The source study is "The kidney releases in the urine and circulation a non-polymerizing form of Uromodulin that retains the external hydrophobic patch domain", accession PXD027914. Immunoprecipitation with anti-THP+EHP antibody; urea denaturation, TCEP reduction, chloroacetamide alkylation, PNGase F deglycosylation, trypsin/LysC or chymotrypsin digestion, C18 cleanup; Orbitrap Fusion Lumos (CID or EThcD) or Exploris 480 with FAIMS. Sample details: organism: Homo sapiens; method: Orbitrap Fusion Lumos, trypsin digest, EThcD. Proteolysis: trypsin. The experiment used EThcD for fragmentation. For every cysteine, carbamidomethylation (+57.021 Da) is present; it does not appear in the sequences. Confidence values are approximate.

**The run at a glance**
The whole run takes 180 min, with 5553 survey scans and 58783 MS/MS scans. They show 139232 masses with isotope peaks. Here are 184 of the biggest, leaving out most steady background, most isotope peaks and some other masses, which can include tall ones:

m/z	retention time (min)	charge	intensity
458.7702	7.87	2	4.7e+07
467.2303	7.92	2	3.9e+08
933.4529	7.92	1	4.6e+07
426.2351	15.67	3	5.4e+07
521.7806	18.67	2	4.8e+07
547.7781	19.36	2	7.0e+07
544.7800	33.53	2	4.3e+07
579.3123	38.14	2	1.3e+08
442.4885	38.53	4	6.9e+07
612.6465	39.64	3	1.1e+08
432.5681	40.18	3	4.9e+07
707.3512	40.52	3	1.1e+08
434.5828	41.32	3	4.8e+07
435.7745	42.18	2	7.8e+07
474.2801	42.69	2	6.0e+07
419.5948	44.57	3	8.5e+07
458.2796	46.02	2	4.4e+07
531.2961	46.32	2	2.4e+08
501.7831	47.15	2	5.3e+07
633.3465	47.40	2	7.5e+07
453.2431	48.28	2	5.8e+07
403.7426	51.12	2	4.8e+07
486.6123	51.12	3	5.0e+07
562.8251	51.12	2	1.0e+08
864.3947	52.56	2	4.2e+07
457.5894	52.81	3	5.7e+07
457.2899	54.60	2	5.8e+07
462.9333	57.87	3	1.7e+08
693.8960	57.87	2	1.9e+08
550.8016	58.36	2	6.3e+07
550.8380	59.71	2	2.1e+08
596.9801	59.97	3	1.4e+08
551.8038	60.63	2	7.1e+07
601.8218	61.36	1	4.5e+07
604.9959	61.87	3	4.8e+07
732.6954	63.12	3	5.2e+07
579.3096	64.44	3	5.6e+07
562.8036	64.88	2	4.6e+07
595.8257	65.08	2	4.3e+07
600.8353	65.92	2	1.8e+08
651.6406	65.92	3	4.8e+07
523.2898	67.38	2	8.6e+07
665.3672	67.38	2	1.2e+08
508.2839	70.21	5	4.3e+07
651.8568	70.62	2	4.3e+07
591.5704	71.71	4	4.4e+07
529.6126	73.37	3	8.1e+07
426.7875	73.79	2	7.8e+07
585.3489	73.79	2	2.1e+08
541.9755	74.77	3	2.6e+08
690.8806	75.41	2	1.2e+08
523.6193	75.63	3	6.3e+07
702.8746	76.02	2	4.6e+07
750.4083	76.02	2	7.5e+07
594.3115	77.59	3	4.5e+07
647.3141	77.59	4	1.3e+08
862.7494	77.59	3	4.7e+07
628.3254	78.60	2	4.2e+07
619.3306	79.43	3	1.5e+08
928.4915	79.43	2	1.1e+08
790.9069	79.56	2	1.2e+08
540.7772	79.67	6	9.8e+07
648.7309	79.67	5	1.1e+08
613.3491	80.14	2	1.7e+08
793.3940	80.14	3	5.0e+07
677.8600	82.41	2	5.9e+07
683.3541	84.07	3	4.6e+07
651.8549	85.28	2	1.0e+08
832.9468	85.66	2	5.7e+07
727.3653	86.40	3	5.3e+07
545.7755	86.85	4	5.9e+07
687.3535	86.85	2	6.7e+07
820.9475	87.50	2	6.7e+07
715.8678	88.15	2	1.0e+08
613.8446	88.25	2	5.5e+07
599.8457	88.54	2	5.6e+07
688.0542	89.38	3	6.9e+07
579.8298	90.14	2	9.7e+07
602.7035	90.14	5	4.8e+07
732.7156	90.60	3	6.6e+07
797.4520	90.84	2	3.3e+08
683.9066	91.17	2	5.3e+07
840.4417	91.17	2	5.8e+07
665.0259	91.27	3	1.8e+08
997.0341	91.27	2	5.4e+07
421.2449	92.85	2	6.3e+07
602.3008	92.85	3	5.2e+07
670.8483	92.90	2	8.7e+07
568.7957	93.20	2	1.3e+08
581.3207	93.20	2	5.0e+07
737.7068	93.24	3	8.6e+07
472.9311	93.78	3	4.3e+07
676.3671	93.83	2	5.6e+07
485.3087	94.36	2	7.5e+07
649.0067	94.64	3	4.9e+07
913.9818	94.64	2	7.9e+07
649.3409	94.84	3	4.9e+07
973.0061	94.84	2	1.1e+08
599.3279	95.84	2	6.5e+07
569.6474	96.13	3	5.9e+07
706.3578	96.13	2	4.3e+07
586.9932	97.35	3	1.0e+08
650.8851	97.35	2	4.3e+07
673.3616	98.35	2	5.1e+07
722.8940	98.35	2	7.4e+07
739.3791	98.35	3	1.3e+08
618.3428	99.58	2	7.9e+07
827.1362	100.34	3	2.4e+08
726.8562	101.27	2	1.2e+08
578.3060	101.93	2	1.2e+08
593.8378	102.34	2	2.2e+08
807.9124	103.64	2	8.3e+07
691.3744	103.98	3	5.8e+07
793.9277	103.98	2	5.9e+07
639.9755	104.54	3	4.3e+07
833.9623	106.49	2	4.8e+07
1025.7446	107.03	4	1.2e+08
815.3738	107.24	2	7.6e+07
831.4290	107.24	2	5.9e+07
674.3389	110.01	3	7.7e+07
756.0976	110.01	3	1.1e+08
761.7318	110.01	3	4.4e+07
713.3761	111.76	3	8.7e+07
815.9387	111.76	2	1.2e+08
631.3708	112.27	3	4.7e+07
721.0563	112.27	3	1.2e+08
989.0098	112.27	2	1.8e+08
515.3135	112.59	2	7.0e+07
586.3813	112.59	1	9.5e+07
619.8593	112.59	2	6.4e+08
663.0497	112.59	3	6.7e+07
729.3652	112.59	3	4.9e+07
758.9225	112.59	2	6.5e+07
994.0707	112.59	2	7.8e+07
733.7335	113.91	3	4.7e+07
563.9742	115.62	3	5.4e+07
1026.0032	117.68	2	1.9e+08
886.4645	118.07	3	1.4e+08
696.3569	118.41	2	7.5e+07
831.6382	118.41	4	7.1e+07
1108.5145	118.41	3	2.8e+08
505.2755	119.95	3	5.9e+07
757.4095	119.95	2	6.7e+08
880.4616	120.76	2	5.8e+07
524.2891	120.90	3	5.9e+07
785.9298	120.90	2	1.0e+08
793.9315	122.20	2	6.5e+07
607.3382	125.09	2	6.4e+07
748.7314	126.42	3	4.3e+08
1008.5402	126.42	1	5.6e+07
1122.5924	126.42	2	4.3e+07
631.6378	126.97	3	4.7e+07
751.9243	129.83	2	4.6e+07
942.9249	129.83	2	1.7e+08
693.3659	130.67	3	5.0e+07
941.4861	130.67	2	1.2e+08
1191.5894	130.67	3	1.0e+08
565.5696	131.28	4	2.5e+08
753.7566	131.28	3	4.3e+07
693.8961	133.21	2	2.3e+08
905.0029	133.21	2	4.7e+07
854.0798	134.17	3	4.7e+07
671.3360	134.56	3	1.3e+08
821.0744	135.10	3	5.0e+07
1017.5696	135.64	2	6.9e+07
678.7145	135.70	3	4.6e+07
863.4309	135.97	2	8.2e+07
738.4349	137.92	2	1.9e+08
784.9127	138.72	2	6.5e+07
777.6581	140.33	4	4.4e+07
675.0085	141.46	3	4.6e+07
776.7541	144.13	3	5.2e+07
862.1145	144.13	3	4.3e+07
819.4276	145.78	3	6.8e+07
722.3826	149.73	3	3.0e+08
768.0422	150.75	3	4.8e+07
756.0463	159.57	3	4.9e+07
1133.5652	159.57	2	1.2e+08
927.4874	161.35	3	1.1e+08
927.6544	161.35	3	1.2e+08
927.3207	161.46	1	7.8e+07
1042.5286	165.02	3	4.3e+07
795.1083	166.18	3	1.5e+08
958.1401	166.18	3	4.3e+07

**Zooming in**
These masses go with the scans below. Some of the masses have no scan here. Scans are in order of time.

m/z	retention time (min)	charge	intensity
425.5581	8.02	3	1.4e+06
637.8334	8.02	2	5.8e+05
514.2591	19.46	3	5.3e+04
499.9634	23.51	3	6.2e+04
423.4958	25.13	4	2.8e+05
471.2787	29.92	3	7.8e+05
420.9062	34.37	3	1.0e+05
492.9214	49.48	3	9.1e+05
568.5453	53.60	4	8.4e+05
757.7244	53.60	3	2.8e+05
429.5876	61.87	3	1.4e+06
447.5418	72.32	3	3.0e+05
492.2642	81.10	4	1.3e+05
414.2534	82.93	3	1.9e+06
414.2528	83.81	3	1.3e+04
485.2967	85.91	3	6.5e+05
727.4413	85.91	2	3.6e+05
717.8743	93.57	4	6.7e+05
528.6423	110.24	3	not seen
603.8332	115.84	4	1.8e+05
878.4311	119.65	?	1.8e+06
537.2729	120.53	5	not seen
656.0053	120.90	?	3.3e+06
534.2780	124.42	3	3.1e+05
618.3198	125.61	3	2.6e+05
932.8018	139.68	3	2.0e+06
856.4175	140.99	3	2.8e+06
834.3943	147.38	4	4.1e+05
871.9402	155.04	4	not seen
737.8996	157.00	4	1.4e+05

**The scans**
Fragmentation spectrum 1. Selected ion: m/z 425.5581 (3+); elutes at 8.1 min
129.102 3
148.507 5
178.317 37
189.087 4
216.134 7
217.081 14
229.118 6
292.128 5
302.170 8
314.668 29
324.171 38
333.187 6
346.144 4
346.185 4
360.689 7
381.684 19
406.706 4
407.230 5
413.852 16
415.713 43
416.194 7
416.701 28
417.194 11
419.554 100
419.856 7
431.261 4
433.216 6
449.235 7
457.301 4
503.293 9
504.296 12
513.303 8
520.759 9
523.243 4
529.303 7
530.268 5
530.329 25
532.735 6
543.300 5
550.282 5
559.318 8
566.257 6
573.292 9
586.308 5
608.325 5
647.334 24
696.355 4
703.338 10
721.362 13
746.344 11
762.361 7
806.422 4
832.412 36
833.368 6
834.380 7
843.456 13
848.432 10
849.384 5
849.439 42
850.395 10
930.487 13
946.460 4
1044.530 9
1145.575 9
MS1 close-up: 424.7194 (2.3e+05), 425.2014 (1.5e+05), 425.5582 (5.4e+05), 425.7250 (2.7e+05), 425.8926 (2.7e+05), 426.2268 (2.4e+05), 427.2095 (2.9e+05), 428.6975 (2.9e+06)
Peptide: SKPTVDPTSNTK
Chance of being right: 99%
Lower-ranked matches: none in contention
Peak annotations: y4 449.235, y5 550.282, y6 647.334, y6^2 324.171, y7 762.361, y7^2 381.684, y10^2 530.268, z3 346.185, z4 433.216, z7 746.344, z9 946.460, z11^2 586.308, b2 216.134, b5 513.303, b6^2 314.668, c4 431.261, c5 530.329, c8 843.456, c9 930.487, c10 1044.530, c11 1145.575, c11^2 573.292, y1-H2O 129.102, prec-H2O^3 419.554, internal TS 189.087

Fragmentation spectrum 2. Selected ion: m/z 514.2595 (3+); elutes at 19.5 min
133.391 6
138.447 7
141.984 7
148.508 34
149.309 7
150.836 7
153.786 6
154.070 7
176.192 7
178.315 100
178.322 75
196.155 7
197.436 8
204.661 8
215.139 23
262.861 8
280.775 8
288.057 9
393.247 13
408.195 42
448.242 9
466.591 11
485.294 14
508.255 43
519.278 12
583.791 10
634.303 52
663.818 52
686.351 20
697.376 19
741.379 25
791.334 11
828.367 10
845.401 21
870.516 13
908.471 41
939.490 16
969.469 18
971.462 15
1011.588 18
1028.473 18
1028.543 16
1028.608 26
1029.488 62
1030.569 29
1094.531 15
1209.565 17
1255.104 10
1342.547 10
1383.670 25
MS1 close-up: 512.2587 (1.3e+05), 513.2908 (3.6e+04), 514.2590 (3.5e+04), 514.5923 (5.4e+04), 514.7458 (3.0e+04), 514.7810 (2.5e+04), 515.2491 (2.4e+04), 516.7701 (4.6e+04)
Peptide: TLTDADNPDPKPTR
Chance of being right: 99%
Lower-ranked matches: none in contention
Peak annotations: y12^2 663.818, z4 485.294, z6 697.376, z8 908.471, z10 1094.531, z11 1209.565, b2 215.139, b8 828.367, c4 448.242, c5 519.278, c6 634.303, c8 845.401, c13 1383.670, prec-H2O^3 508.255

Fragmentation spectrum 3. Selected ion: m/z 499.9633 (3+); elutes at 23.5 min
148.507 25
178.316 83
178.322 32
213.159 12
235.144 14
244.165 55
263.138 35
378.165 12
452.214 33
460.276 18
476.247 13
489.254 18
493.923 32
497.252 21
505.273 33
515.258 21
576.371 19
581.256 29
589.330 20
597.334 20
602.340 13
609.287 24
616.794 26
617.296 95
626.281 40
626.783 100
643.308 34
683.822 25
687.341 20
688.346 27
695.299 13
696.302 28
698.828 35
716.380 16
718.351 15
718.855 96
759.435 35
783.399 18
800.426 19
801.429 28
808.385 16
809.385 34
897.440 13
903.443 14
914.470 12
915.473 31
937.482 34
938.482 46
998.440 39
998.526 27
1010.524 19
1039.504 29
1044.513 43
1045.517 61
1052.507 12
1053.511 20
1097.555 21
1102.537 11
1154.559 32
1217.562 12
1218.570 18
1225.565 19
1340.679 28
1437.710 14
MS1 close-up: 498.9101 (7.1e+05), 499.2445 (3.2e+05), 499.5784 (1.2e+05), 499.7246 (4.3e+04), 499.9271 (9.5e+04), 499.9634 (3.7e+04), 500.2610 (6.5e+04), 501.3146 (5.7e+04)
Peptide: NTDKLAVRPGVTVK
Chance of being right: 90%
Lower-ranked matches: none in contention
Peak annotations: z11^2 576.371, c4 476.247, c5 589.330, c7 759.435

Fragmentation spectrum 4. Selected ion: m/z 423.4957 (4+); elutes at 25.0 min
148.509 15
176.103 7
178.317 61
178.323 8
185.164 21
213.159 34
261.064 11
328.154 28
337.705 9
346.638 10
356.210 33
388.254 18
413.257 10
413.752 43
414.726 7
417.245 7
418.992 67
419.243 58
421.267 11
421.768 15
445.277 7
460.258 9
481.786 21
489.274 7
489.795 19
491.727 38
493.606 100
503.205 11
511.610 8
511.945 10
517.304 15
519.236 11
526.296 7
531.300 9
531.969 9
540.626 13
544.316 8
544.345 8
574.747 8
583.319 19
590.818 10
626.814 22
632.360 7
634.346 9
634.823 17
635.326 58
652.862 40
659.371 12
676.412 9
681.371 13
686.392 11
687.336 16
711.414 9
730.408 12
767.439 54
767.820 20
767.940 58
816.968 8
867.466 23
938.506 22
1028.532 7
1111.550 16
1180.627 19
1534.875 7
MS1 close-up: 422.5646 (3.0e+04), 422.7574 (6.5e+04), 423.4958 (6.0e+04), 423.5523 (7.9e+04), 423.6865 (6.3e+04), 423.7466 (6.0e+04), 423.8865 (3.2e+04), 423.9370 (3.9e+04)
Peptide: VLTGGVDAHALEKPKR
Chance of being right: 99%
Lower-ranked matches: none in contention
Peak annotations: y7^2 421.267, y8^2 489.795, y11^2 632.360, y14^3 493.606, y15^3 531.300, z7^2 413.257, z8^2 481.786, z9^2 517.304, z12^2 652.862, z13^2 681.371, b2 213.159, c4 388.254, c5 445.277, c6 544.345, c7 659.371, c8 730.408, c9 867.466, c10 938.506, c11^2 526.296, c12 1180.627, c12^2 590.818, c15^2 767.439, a2 185.164, prec-H2O^4 418.992, prec-H2O^4 M+1 419.243, c15^2 M+1 767.940

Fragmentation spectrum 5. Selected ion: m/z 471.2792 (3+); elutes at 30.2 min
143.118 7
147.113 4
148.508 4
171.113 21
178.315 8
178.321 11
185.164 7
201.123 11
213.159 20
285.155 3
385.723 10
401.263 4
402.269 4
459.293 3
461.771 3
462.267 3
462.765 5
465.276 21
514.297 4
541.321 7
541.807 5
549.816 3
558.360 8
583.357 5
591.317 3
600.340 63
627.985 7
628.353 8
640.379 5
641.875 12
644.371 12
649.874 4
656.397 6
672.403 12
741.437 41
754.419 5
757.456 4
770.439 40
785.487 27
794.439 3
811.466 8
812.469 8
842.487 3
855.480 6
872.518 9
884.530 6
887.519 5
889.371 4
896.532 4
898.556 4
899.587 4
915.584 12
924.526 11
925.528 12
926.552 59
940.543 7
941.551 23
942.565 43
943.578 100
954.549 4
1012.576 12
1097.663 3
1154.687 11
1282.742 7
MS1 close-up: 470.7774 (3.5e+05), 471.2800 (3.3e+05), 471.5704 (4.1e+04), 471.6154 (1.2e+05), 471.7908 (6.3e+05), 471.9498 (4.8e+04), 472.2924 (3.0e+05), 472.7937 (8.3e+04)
Peptide: IVTAGVNLSKPGQK
Chance of being right: 60%
Lower-ranked matches: IVTAGVNSLKPGQK, 15%
Peak annotations (best match): y1 147.113, y6 644.371, y7 757.456, y10^2 514.297, y11^2 549.816, y12^2 600.340, y13^2 649.874, z5 541.321, z6 628.353, z7 741.437, z9 954.549, z11^2 541.807, b2 213.159, c4 402.269, c5 459.293, c6 558.360, c7 672.403, c8 785.487, c9 872.518, c11 1097.663, c12 1154.687, c13 1282.742, c13^2 641.875, z10+H 1012.576, c4-H 401.263, a2 185.164, prec-H2O^3 465.276

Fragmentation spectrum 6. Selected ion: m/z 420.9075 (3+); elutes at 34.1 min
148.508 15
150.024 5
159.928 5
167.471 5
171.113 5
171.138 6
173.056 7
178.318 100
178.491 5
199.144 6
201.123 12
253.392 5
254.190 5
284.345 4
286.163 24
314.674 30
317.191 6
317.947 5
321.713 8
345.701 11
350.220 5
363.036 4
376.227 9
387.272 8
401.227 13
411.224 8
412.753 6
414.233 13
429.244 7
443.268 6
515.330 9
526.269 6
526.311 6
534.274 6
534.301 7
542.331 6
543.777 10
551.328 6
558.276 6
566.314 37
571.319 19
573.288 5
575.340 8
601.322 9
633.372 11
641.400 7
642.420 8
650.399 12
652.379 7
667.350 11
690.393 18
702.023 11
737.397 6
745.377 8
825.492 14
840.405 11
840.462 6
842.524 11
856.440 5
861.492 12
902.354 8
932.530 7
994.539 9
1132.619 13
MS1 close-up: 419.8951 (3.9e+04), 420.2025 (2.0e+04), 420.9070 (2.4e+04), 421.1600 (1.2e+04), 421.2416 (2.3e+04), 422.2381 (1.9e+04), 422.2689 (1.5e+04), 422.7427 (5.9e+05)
Peptide: LHVPSVGPGAAQK
Chance of being right: 99%
Lower-ranked matches: none in contention
Peak annotations: y6 571.319, y6^2 286.163, y7^2 314.674, z4 401.227, z11 994.539, b3 350.220, b5 534.301, b6 633.372, b6^2 317.191, b7 690.393, b7^2 345.701, c5 551.328, c6 650.399, c9 861.492, c10 932.530, c12^2 566.314

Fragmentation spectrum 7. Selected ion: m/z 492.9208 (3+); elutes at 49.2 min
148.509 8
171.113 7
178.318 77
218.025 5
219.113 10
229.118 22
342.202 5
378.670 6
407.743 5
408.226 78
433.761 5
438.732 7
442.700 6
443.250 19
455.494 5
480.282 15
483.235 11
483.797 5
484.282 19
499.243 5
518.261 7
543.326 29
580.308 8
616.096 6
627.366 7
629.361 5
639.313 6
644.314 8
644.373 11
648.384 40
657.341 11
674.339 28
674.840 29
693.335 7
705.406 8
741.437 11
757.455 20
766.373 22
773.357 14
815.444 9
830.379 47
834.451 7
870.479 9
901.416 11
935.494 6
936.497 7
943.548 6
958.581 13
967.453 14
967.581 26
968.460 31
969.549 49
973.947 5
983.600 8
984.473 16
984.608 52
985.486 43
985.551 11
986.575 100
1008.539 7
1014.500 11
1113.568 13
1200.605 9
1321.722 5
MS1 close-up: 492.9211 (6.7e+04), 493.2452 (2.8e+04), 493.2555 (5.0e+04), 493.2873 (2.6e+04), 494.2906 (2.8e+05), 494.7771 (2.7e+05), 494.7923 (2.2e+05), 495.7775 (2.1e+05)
Peptide: YAHPGTEGAIVSFK
Chance of being right: 99%
Lower-ranked matches: none in contention
Peak annotations: y4 480.282, y10 1008.539, y13^2 657.341, z6 648.384, z7 705.406, z8 834.451, z9 935.494, b7^2 378.670, b9^2 442.700, b10^2 499.243, c6 644.314, c7 773.357, c8 830.379, c9 901.416, c10 1014.500, c11 1113.568, c12 1200.605, c13^2 674.339, c13^2 M+1 674.840, z9 M+1 936.497

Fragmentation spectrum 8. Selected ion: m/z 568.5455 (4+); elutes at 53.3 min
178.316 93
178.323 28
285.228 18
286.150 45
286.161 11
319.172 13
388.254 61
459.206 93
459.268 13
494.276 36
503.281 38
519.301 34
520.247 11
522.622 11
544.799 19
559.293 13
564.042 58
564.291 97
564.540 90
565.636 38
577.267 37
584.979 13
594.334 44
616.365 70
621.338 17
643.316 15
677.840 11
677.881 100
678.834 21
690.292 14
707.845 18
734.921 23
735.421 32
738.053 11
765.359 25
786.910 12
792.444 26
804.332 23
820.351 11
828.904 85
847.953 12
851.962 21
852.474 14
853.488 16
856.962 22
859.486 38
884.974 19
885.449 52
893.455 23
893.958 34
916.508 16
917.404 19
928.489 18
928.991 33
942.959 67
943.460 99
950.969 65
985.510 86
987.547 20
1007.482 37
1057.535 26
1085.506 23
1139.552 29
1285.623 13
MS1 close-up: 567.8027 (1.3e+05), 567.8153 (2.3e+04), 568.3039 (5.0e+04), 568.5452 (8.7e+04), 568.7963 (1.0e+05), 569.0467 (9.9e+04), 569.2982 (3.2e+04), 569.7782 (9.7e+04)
Peptide: KIEDLKDGATVAIPNEGSNSGR
Chance of being right: 99%
Lower-ranked matches: none in contention
Peak annotations: y3 319.172, y5 520.247, y6 577.267, y8 820.351, y9 917.404, y9^2 459.206, y18^2 893.455, y19^2 950.969, z7 690.292, z8 804.332, z11 1085.506, z13 1285.623, z13^2 643.316, z14^2 678.834, z17^2 828.904, z18^2 885.449, z19^2 942.959, z20^2 1007.482, b12^2 621.338, b13^2 677.881, b15^3 522.622, b16^2 847.953, b16^3 565.636, c3 388.254, c4 503.281, c5 616.365, c7 859.486, c8 916.508, c9 987.547, c9^2 494.276, c10^2 544.799, c11^2 594.334, c14^2 734.921, c17^2 884.974, c18^2 928.489, c19^2 985.510, c21^2 1057.535, y14-H2O^2 677.840, prec-H2O^4 564.042, prec-NH3^4 564.291, prec-NH3^4 M+1 564.540, c14^2 M+1 735.421, y18^2 M+1 893.958, c18^2 M+1 928.991, z19^2 M+1 943.460

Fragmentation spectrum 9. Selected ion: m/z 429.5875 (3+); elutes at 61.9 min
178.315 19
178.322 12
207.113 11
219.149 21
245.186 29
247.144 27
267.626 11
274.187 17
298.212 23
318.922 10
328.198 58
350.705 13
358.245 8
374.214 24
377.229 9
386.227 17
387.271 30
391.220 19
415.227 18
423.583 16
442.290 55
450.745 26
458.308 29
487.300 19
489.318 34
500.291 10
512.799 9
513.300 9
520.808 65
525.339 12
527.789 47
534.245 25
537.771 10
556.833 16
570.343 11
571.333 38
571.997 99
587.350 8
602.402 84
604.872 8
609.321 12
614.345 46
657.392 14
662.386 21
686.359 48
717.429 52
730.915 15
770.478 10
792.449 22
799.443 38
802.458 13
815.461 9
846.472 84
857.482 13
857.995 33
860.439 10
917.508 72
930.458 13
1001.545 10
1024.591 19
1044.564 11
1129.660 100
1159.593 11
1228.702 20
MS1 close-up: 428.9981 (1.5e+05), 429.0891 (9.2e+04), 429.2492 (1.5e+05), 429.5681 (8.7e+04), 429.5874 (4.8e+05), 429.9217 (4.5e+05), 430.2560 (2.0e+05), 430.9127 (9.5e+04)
Peptide: FVKPLDEALVR
Chance of being right: 99%
Lower-ranked matches: none in contention
Peak annotations: y2 274.187, y3 387.271, y4 458.308, y5 587.350, y7 815.461, y9^2 520.808, y10^2 570.343, z4 442.290, z5 571.333, z6 686.359, z7 799.443, z9 1024.591, z9^2 512.799, b2 247.144, b6^2 350.705, b7^2 415.227, b8^2 450.745, c4 489.318, c5 602.402, c6 717.429, c7 846.472, c8 917.508, c10 1129.660, a2 219.149, prec-H2O^3 423.583, z9^2 M+1 513.300

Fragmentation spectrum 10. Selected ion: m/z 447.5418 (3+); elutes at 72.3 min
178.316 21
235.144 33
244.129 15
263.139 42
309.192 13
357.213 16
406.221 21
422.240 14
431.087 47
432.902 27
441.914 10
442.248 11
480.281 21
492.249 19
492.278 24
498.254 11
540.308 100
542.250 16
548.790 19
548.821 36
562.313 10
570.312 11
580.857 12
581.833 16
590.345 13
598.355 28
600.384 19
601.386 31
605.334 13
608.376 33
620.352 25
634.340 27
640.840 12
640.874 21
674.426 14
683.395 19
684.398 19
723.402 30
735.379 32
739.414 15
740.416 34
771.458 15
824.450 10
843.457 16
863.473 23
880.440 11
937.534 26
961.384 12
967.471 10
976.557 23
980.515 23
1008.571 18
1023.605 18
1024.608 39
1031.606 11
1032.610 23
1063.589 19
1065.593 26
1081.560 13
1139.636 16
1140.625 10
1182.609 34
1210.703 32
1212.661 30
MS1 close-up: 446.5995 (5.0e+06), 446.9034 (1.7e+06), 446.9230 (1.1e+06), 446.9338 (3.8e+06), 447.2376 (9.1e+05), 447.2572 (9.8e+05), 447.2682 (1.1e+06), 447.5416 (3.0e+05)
Peptide: AWCDTYFHIK
Chance of being right: 60%
Lower-ranked matches: none in contention
Peak annotations: y8^2 542.250, c7 961.384

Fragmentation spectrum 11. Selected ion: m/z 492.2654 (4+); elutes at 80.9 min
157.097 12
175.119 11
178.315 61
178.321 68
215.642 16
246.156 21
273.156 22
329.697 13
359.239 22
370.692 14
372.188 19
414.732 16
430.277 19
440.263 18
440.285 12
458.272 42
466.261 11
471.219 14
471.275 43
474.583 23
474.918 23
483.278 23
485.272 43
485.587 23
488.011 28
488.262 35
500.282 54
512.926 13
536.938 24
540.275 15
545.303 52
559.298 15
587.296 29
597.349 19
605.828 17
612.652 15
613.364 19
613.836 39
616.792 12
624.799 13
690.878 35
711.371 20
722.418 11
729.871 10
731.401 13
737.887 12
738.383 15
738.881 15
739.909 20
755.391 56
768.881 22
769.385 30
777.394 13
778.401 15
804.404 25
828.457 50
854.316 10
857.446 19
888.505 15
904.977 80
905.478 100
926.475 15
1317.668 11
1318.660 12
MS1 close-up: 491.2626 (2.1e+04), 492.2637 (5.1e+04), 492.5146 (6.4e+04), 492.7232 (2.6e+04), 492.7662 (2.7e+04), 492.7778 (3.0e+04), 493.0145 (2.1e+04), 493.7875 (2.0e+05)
Peptide: VHTMTGIGQHFVIDAIAR
Chance of being right: 99%
Lower-ranked matches: none in contention
Peak annotations: y1 175.119, y2 246.156, y3 359.239, y4 430.277, y4^2 215.642, y5 545.303, y5^2 273.156, y6^2 329.697, y11^2 613.836, y13^3 466.261, z8 888.505, z11^2 605.828, z13^2 690.878, z16^2 857.446, b7^2 370.692, b13^2 711.371, b13^3 474.583, b14^2 768.881, b14^3 512.926, b15^2 804.404, c5 587.296, c10^2 540.275, c14^2 777.394, c17^2 904.977, prec-NH3^4 488.011, b13^3 M+1 474.918, prec-NH3^4 M+1 488.262, b14^2 M+1 769.385, c17^2 M+1 905.478

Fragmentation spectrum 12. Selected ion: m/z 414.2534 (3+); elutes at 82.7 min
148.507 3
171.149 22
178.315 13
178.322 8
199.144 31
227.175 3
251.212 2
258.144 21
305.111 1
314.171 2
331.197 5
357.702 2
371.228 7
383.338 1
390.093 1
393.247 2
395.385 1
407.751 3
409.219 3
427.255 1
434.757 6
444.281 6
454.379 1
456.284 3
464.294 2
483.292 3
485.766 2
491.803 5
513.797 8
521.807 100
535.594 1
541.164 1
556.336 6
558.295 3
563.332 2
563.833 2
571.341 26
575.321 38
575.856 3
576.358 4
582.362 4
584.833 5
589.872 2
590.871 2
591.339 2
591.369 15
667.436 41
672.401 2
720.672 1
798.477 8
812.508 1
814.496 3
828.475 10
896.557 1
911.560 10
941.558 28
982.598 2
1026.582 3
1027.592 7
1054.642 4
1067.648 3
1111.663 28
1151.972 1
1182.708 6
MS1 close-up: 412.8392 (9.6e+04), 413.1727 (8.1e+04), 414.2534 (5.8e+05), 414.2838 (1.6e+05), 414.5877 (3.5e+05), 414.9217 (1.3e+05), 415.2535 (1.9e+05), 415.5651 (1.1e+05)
Peptide: VVDLMRPLLGK
Chance of being right: 99%
Lower-ranked matches: none in contention
Peak annotations: y7 814.496, y7^2 407.751, y8^2 464.294, y9^2 521.807, y10^2 571.341, z6 667.436, z7 798.477, z8 911.560, z8^2 456.284, z9 1026.582, z9^2 513.797, z10^2 563.332, b2 199.144, b3 314.171, b4 427.255, b5 558.295, b6^2 357.702, c3 331.197, c4 444.281, c5 575.321, c7 828.475, c8 941.558, c9 1054.642, c10 1111.663, c10^2 556.336, z9+H 1027.592, a2 171.149, internal LL 227.175, z10^2 M+1 563.833

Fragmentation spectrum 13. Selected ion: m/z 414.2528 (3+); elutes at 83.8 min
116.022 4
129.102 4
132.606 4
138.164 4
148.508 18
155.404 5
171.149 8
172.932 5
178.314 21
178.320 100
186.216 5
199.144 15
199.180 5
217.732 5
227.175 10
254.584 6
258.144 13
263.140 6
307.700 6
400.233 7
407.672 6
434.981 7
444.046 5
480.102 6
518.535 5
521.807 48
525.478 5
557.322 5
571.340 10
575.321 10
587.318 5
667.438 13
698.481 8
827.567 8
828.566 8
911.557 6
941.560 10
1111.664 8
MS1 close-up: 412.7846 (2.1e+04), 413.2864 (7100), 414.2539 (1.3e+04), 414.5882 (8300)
The same precursor as scan 12. Recurring here: that scan's b2, c5, c8, c10, y9^2, y10^2, z6 and z8.
Peptide: VVDLMRPLLGK
Chance of being right: 99%
Lower-ranked matches: none in contention
Peak annotations: y9^2 521.807, y10^2 571.340, z6 667.438, z8 911.557, b2 199.144, c5 575.321, c8 941.560, c10 1111.664, y1-H2O 129.102, a2 171.149

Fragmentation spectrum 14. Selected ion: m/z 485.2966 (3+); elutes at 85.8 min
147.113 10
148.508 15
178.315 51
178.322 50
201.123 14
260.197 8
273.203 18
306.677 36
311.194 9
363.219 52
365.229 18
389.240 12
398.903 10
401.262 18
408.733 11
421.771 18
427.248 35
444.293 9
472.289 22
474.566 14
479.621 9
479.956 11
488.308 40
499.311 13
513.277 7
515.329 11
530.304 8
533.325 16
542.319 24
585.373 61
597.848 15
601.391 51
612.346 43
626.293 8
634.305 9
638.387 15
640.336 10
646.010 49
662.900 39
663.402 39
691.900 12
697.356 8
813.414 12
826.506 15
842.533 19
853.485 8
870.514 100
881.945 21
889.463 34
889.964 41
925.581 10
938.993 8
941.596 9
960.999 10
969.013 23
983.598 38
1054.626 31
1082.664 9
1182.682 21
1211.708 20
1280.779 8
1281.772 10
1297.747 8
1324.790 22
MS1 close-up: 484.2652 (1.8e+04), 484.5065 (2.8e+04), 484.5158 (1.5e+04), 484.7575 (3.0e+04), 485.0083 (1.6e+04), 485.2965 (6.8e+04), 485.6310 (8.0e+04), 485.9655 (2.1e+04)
Peptide: RVQEVLQLVELK
Chance of being right: 99%
Lower-ranked matches: none in contention
Peak annotations: y1 147.113, y2 260.197, y3 389.240, y4 488.308, y5 601.391, y6^2 365.229, y7 842.533, y7^2 421.771, y8 941.596, z4 472.289, z5 585.373, z8 925.581, z9 1054.626, z10 1182.682, b4 513.277, b5 612.346, b5^2 306.677, b6^2 363.219, b7 853.485, b7^2 427.248, b9^2 533.325, b10^2 597.848, c2 273.203, c3 401.262, c4 530.304, c7 870.514, c8 983.598, c9 1082.664, c10 1211.708, c11 1324.790, c11^2 662.900, prec-NH3^3 479.621, prec-NH3^3 M+1 479.956, c11^2 M+1 663.402

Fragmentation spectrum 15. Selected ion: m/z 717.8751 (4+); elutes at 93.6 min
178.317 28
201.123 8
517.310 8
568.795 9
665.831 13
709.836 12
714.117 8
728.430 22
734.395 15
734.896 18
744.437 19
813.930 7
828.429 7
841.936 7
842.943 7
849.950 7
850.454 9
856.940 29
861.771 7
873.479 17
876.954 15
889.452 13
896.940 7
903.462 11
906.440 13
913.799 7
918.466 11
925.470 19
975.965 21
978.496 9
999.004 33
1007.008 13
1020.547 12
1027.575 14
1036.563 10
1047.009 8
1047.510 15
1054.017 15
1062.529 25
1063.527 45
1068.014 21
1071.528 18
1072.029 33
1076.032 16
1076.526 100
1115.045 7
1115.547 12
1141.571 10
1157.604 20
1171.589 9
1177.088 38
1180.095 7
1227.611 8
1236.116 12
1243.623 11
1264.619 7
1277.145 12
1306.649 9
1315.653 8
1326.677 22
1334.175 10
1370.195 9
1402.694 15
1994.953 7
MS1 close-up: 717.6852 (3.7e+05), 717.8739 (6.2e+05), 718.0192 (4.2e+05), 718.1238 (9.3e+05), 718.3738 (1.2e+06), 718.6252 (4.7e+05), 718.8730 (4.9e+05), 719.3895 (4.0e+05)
Peptide: VSVPQLSEGLCGASRPGHFEGVATVVSK
Chance of being right: 99%
Lower-ranked matches: none in contention
Peak annotations: y10 1036.563, y17^2 849.950, y24^2 1243.623, y25^3 861.771, z5 517.310, z8 744.437, z9 873.479, z10 1020.547, z11 1157.604, z14^2 734.395, z17^2 841.936, z19^2 978.496, z20^2 1007.008, z21^2 1071.528, z22^2 1115.045, z23^2 1171.589, z26^3 889.452, z27^3 918.466, b12 1227.611, c7 728.430, c10 1027.575, c14 1402.694, c16^2 828.429, c17^2 856.940, c18^2 925.470, c19^2 999.004, c20^2 1063.527, c22^2 1141.571, c23^2 1177.088, c25^2 1277.145, c26^2 1326.677, c27^2 1370.195, c27^3 913.799, internal LS 201.123, z14^2 M+1 734.896, y17^2 M+1 850.454, z21^2 M+1 1072.029, z22^2 M+1 1115.547

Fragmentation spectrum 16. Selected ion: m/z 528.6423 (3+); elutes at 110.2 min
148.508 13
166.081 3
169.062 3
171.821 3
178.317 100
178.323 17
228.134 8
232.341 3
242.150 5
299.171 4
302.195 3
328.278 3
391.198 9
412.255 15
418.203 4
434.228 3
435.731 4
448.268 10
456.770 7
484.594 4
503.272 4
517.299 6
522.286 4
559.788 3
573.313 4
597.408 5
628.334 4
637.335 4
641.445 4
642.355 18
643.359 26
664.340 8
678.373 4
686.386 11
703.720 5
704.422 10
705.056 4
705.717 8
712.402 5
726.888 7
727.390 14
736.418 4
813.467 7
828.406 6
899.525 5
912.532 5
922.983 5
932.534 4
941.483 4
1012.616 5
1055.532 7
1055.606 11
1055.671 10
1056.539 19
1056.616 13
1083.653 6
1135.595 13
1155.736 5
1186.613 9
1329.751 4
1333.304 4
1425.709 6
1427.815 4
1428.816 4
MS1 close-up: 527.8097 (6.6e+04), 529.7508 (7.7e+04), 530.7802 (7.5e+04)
Peptide: VLAAIREELAELTR
Chance of being right: 90%
Lower-ranked matches: none in contention
Peak annotations: z5 573.313, z6 686.386, z12^2 678.373, c6 641.445, c8 899.525, c9 1012.616, c10 1083.653, y11-NH3^2 642.355

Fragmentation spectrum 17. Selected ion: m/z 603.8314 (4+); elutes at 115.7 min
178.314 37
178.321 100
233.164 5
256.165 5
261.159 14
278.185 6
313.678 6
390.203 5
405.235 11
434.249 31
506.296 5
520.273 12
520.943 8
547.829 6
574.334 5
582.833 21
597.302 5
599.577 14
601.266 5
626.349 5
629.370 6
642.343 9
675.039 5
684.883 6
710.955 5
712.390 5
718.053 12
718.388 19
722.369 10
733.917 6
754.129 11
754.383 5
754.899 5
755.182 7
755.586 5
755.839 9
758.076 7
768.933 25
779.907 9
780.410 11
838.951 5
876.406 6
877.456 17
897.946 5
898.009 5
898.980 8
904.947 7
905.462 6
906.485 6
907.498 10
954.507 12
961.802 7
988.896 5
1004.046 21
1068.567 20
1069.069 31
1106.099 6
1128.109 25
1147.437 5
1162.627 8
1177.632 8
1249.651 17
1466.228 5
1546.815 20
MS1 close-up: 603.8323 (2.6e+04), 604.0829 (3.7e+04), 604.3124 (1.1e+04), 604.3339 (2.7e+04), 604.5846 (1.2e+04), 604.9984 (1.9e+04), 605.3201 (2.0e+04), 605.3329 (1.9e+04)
Peptide: FIEVFSHALTSSPLQLDRPVR
Chance of being right: 99%
Lower-ranked matches: none in contention
Peak annotations: y12^2 684.883, y18^3 675.039, y19^3 718.053, z4^2 256.165, z5 626.349, z5^2 313.678, z7^2 434.249, z10^2 582.833, z14^2 768.933, z17^2 954.507, z18^2 1004.046, z19^2 1068.567, b2 261.159, b3 390.203, c2 278.185, c4 506.296, c7 877.456, c10 1162.627, c11 1249.651, c14 1546.815, c20^2 1128.109, a2 233.164, prec-NH3^4 599.577, y19^3 M+1 718.388, z19^2 M+1 1069.069

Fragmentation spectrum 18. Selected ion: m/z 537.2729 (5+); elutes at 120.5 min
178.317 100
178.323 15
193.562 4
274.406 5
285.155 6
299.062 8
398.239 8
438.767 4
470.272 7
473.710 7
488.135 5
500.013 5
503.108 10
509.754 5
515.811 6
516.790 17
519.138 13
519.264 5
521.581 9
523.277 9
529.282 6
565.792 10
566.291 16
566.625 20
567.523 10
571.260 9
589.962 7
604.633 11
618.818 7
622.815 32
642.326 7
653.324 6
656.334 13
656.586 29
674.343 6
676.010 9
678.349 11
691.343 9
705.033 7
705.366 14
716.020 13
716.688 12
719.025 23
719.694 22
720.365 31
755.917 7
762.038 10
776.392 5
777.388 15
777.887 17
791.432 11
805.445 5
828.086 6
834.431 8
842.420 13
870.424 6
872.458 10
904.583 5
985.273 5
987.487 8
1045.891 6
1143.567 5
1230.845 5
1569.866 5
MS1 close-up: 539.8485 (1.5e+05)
Peptide: DPFGHLWFLATHKEDLTEEQIR
Chance of being right: 99%
Lower-ranked matches: none in contention
Peak annotations: y5 674.343, z4 529.282, z7 872.458, z8 987.487, z10^2 622.815, z11^2 691.343, z13^2 777.388, z17^3 705.033, c5 571.260, c7 870.424, c9^2 565.792, c12^2 720.365, c13^3 523.277, c14^3 566.291, c15^3 604.633, c16^3 642.326, c17^3 676.010, c18^3 719.025, c19^3 762.038, c21^3 842.420, y5-H2O 656.334, y13-H2O^2 776.392, c14^3 M+1 566.625, z17^3 M+1 705.366, z13^2 M+1 777.887

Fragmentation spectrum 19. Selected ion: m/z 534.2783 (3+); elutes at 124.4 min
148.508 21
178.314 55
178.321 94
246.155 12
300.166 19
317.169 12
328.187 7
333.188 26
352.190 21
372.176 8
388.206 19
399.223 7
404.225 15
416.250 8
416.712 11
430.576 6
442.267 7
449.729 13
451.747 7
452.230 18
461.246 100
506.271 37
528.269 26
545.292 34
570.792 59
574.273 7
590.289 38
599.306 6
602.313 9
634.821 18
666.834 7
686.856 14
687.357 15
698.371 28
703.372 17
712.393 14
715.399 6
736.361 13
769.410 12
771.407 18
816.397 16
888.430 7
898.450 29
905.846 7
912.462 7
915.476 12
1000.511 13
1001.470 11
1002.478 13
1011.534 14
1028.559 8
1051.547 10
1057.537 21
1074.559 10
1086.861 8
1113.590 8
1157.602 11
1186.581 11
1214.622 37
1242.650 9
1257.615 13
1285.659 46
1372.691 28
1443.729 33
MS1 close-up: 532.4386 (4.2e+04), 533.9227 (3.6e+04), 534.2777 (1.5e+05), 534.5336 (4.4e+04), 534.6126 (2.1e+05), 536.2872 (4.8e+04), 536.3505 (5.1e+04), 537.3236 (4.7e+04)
Peptide: LDVAEGLAELEGASAR
Chance of being right: 99%
Lower-ranked matches: none in contention
Peak annotations: y2 246.155, y3 333.188, y4 404.225, y5 461.246, y6 590.289, y7 703.372, y7^2 352.190, y8^2 416.712, y9^2 452.230, y14^2 686.856, z3 317.169, z4 388.206, z6 574.273, z7 687.357, z8 816.397, z10 1000.511, z11 1057.537, z12 1186.581, z13 1257.615, z15^2 736.361, b3 328.187, b4 399.223, b5 528.269, b7 698.371, b8 769.410, b9 898.450, b10 1011.534, c4 416.250, c5 545.292, c6 602.313, c7 715.399, c9 915.476, c10 1028.559, c11 1157.602, c12 1214.622, c13 1285.659, c15 1443.729, internal ELE 372.176

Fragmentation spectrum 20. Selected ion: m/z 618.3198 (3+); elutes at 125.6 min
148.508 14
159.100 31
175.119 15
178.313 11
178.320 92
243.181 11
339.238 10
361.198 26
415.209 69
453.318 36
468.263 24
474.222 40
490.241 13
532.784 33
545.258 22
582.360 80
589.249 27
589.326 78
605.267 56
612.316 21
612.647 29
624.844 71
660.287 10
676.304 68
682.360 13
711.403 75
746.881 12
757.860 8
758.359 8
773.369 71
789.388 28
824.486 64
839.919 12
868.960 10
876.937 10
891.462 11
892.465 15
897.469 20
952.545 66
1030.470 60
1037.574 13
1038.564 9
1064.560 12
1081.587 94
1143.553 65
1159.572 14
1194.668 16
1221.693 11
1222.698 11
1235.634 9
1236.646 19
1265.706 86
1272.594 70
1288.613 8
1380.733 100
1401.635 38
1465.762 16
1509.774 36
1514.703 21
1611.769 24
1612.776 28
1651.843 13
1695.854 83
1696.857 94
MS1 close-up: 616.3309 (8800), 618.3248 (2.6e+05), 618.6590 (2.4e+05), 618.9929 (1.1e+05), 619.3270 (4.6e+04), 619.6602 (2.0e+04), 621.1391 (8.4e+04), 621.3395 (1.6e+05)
Peptide: KPIPEELQELADEWR
Chance of being right: 99%
Lower-ranked matches: none in contention
Peak annotations: y1 175.119, y2 361.198, y3 490.241, y4 605.267, y5 676.304, y6 789.388, y9 1159.572, y10 1288.613, y12 1514.703, y12^2 757.860, z1 159.100, z3 474.222, z4 589.249, z5 660.287, z6 773.369, z8 1030.470, z9 1143.553, z10 1272.594, z11 1401.635, z13 1611.769, b3 339.238, b8^2 468.263, b9 1064.560, b9^2 532.784, b10^2 589.326, b11^2 624.844, b12^2 682.360, b13^2 746.881, b14^2 839.919, c2 243.181, c4 453.318, c5 582.360, c6 711.403, c7 824.486, c8 952.545, c9 1081.587, c10 1194.668, c11 1265.706, c12 1380.733, c13 1509.774, c14 1695.854, z13+H 1612.776, prec-H2O^3 612.316, prec-NH3^3 612.647, y12^2 M+1 758.359, c14 M+1 1696.857

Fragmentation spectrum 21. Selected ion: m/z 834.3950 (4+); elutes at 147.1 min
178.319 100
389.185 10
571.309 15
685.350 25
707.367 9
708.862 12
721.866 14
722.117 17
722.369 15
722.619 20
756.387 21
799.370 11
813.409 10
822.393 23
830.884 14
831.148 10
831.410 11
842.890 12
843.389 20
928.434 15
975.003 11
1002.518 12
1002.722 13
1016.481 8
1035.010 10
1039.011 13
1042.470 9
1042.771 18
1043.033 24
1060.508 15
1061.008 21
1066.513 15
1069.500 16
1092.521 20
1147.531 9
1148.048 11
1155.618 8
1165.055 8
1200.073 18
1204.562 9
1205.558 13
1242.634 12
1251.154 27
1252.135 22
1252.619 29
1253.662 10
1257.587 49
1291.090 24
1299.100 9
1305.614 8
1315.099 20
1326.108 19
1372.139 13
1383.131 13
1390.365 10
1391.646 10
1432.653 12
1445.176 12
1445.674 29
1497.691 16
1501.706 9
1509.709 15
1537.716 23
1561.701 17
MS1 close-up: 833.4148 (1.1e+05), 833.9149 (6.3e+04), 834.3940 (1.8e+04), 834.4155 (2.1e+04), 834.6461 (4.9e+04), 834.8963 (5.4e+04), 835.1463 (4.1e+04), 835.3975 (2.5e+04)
Peptide: VPEEVGGAGDNYVFLSSMIHAHADDLFQGMK
Chance of being right: 99%
Lower-ranked matches: none in contention
Peak annotations: z6 707.367, z7 822.393, z14^2 799.370, z15^2 842.890, z18^2 1016.481, z21^2 1204.562, z24^2 1326.108, z26^2 1383.131, z27^2 1432.653, z29^2 1561.701, c5 571.309, c7 685.350, c8 756.387, c9 813.409, c10 928.434, c11 1042.470, c20^2 1060.508, c23^2 1200.073, c24^2 1257.587, c25^2 1315.099, c27^2 1445.176, c29^2 1537.716, z15^2 M+1 843.389, c20^2 M+1 1061.008, c27^2 M+1 1445.674

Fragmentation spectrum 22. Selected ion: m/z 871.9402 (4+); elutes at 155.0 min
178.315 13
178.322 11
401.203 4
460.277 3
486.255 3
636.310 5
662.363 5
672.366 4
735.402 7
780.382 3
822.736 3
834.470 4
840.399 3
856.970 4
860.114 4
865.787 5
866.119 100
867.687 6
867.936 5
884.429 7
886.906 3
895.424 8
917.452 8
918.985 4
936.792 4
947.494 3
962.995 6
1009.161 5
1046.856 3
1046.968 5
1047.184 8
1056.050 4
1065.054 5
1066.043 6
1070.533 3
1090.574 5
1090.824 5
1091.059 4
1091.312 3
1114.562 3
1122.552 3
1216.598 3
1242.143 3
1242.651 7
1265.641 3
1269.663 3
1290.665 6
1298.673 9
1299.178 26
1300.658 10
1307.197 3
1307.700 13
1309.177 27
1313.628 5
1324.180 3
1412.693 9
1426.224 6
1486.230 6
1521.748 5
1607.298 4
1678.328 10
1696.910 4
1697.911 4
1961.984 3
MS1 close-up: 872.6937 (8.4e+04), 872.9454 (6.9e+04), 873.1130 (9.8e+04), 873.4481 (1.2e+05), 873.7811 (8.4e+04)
Peptide: TPGHPEFGYTPGVETTTGPLGQGLANAVGFALAEK
Chance of being right: 90%
Lower-ranked matches: none in contention
Peak annotations: y4 460.277, y7 735.402, y8 834.470, y18^2 856.970, z6 662.363, z18 1696.910, z22^2 1065.054, z26^2 1242.143, z32^2 1607.298, b17^2 886.906, c6 636.310, c8 840.399, c17^2 895.424, c29^2 1412.693, c30^2 1486.230, c31^2 1521.748, c34^2 1678.328, z18+H 1697.911, prec-NH3^4 867.687, prec-NH3^4 M+1 867.936, z26^2 M+1 1242.651

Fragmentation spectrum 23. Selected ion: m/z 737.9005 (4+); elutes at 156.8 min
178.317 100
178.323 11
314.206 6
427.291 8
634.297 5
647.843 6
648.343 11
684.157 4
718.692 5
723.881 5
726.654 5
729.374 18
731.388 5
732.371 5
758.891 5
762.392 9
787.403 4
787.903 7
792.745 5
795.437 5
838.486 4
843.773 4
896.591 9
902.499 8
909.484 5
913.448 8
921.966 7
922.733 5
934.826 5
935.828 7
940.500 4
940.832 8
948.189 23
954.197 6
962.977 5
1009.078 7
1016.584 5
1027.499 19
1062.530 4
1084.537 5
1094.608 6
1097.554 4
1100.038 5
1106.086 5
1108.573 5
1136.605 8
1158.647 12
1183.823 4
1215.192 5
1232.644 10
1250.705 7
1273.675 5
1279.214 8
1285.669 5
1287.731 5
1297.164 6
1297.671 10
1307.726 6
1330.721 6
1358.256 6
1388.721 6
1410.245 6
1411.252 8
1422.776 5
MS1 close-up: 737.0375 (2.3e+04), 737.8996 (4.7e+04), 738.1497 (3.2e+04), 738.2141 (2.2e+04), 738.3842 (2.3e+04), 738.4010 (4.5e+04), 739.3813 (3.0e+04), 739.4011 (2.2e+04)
Peptide: CGTGGALKDGVIEIQGDHVELLLAELIK
Chance of being right: 99%
Lower-ranked matches: none in contention
Peak annotations: y18^2 1016.584, z8 896.591, z16^2 902.499, z20^2 1094.608, z21^2 1158.647, z22^2 1215.192, z23^2 1250.705, z24^2 1279.214, z25^2 1307.726, z26^2 1358.256, b23^3 792.745, b27^3 934.826, c7 634.297, c8 762.392, c14 1388.721, c15^2 758.891, c16^2 787.403, c18^2 913.448, c19^2 962.977, c20^2 1027.499, c24^2 1232.644, c25^2 1297.164, c27^2 1410.245, c27^3 940.500, c16^2 M+1 787.903, c27^3 M+1 940.832, c25^2 M+1 1297.671

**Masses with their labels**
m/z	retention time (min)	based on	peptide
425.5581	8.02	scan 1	SKPTVDPTSNTK
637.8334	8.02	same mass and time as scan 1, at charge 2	SKPTVDPTSNTK
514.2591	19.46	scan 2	TLTDADNPDPKPTR
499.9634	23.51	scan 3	NTDKLAVRPGVTVK
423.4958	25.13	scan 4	VLTGGVDAHALEKPKR
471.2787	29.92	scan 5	IVTAGVNLSKPGQK (uncertain)
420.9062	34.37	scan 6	LHVPSVGPGAAQK
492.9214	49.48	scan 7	YAHPGTEGAIVSFK
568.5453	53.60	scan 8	KIEDLKDGATVAIPNEGSNSGR
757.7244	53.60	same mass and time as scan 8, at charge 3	KIEDLKDGATVAIPNEGSNSGR
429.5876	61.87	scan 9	FVKPLDEALVR
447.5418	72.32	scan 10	AWCDTYFHIK (uncertain)
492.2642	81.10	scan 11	VHTMTGIGQHFVIDAIAR
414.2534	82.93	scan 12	VVDLMRPLLGK
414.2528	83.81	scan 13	VVDLMRPLLGK
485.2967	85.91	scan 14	RVQEVLQLVELK
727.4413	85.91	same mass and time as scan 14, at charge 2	RVQEVLQLVELK
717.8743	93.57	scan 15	VSVPQLSEGLCGASRPGHFEGVATVVSK
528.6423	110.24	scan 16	VLAAIREELAELTR
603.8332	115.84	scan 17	FIEVFSHALTSSPLQLDRPVR
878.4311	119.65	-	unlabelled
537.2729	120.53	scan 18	DPFGHLWFLATHKEDLTEEQIR
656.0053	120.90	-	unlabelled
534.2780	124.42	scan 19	LDVAEGLAELEGASAR
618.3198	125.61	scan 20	KPIPEELQELADEWR
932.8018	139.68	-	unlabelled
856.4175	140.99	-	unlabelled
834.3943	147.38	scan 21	VPEEVGGAGDNYVFLSSMIHAHADDLFQGMK
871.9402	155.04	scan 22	TPGHPEFGYTPGVETTTGPLGQGLANAVGFALAEK
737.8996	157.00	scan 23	CGTGGALKDGVIEIQGDHVELLLAELIK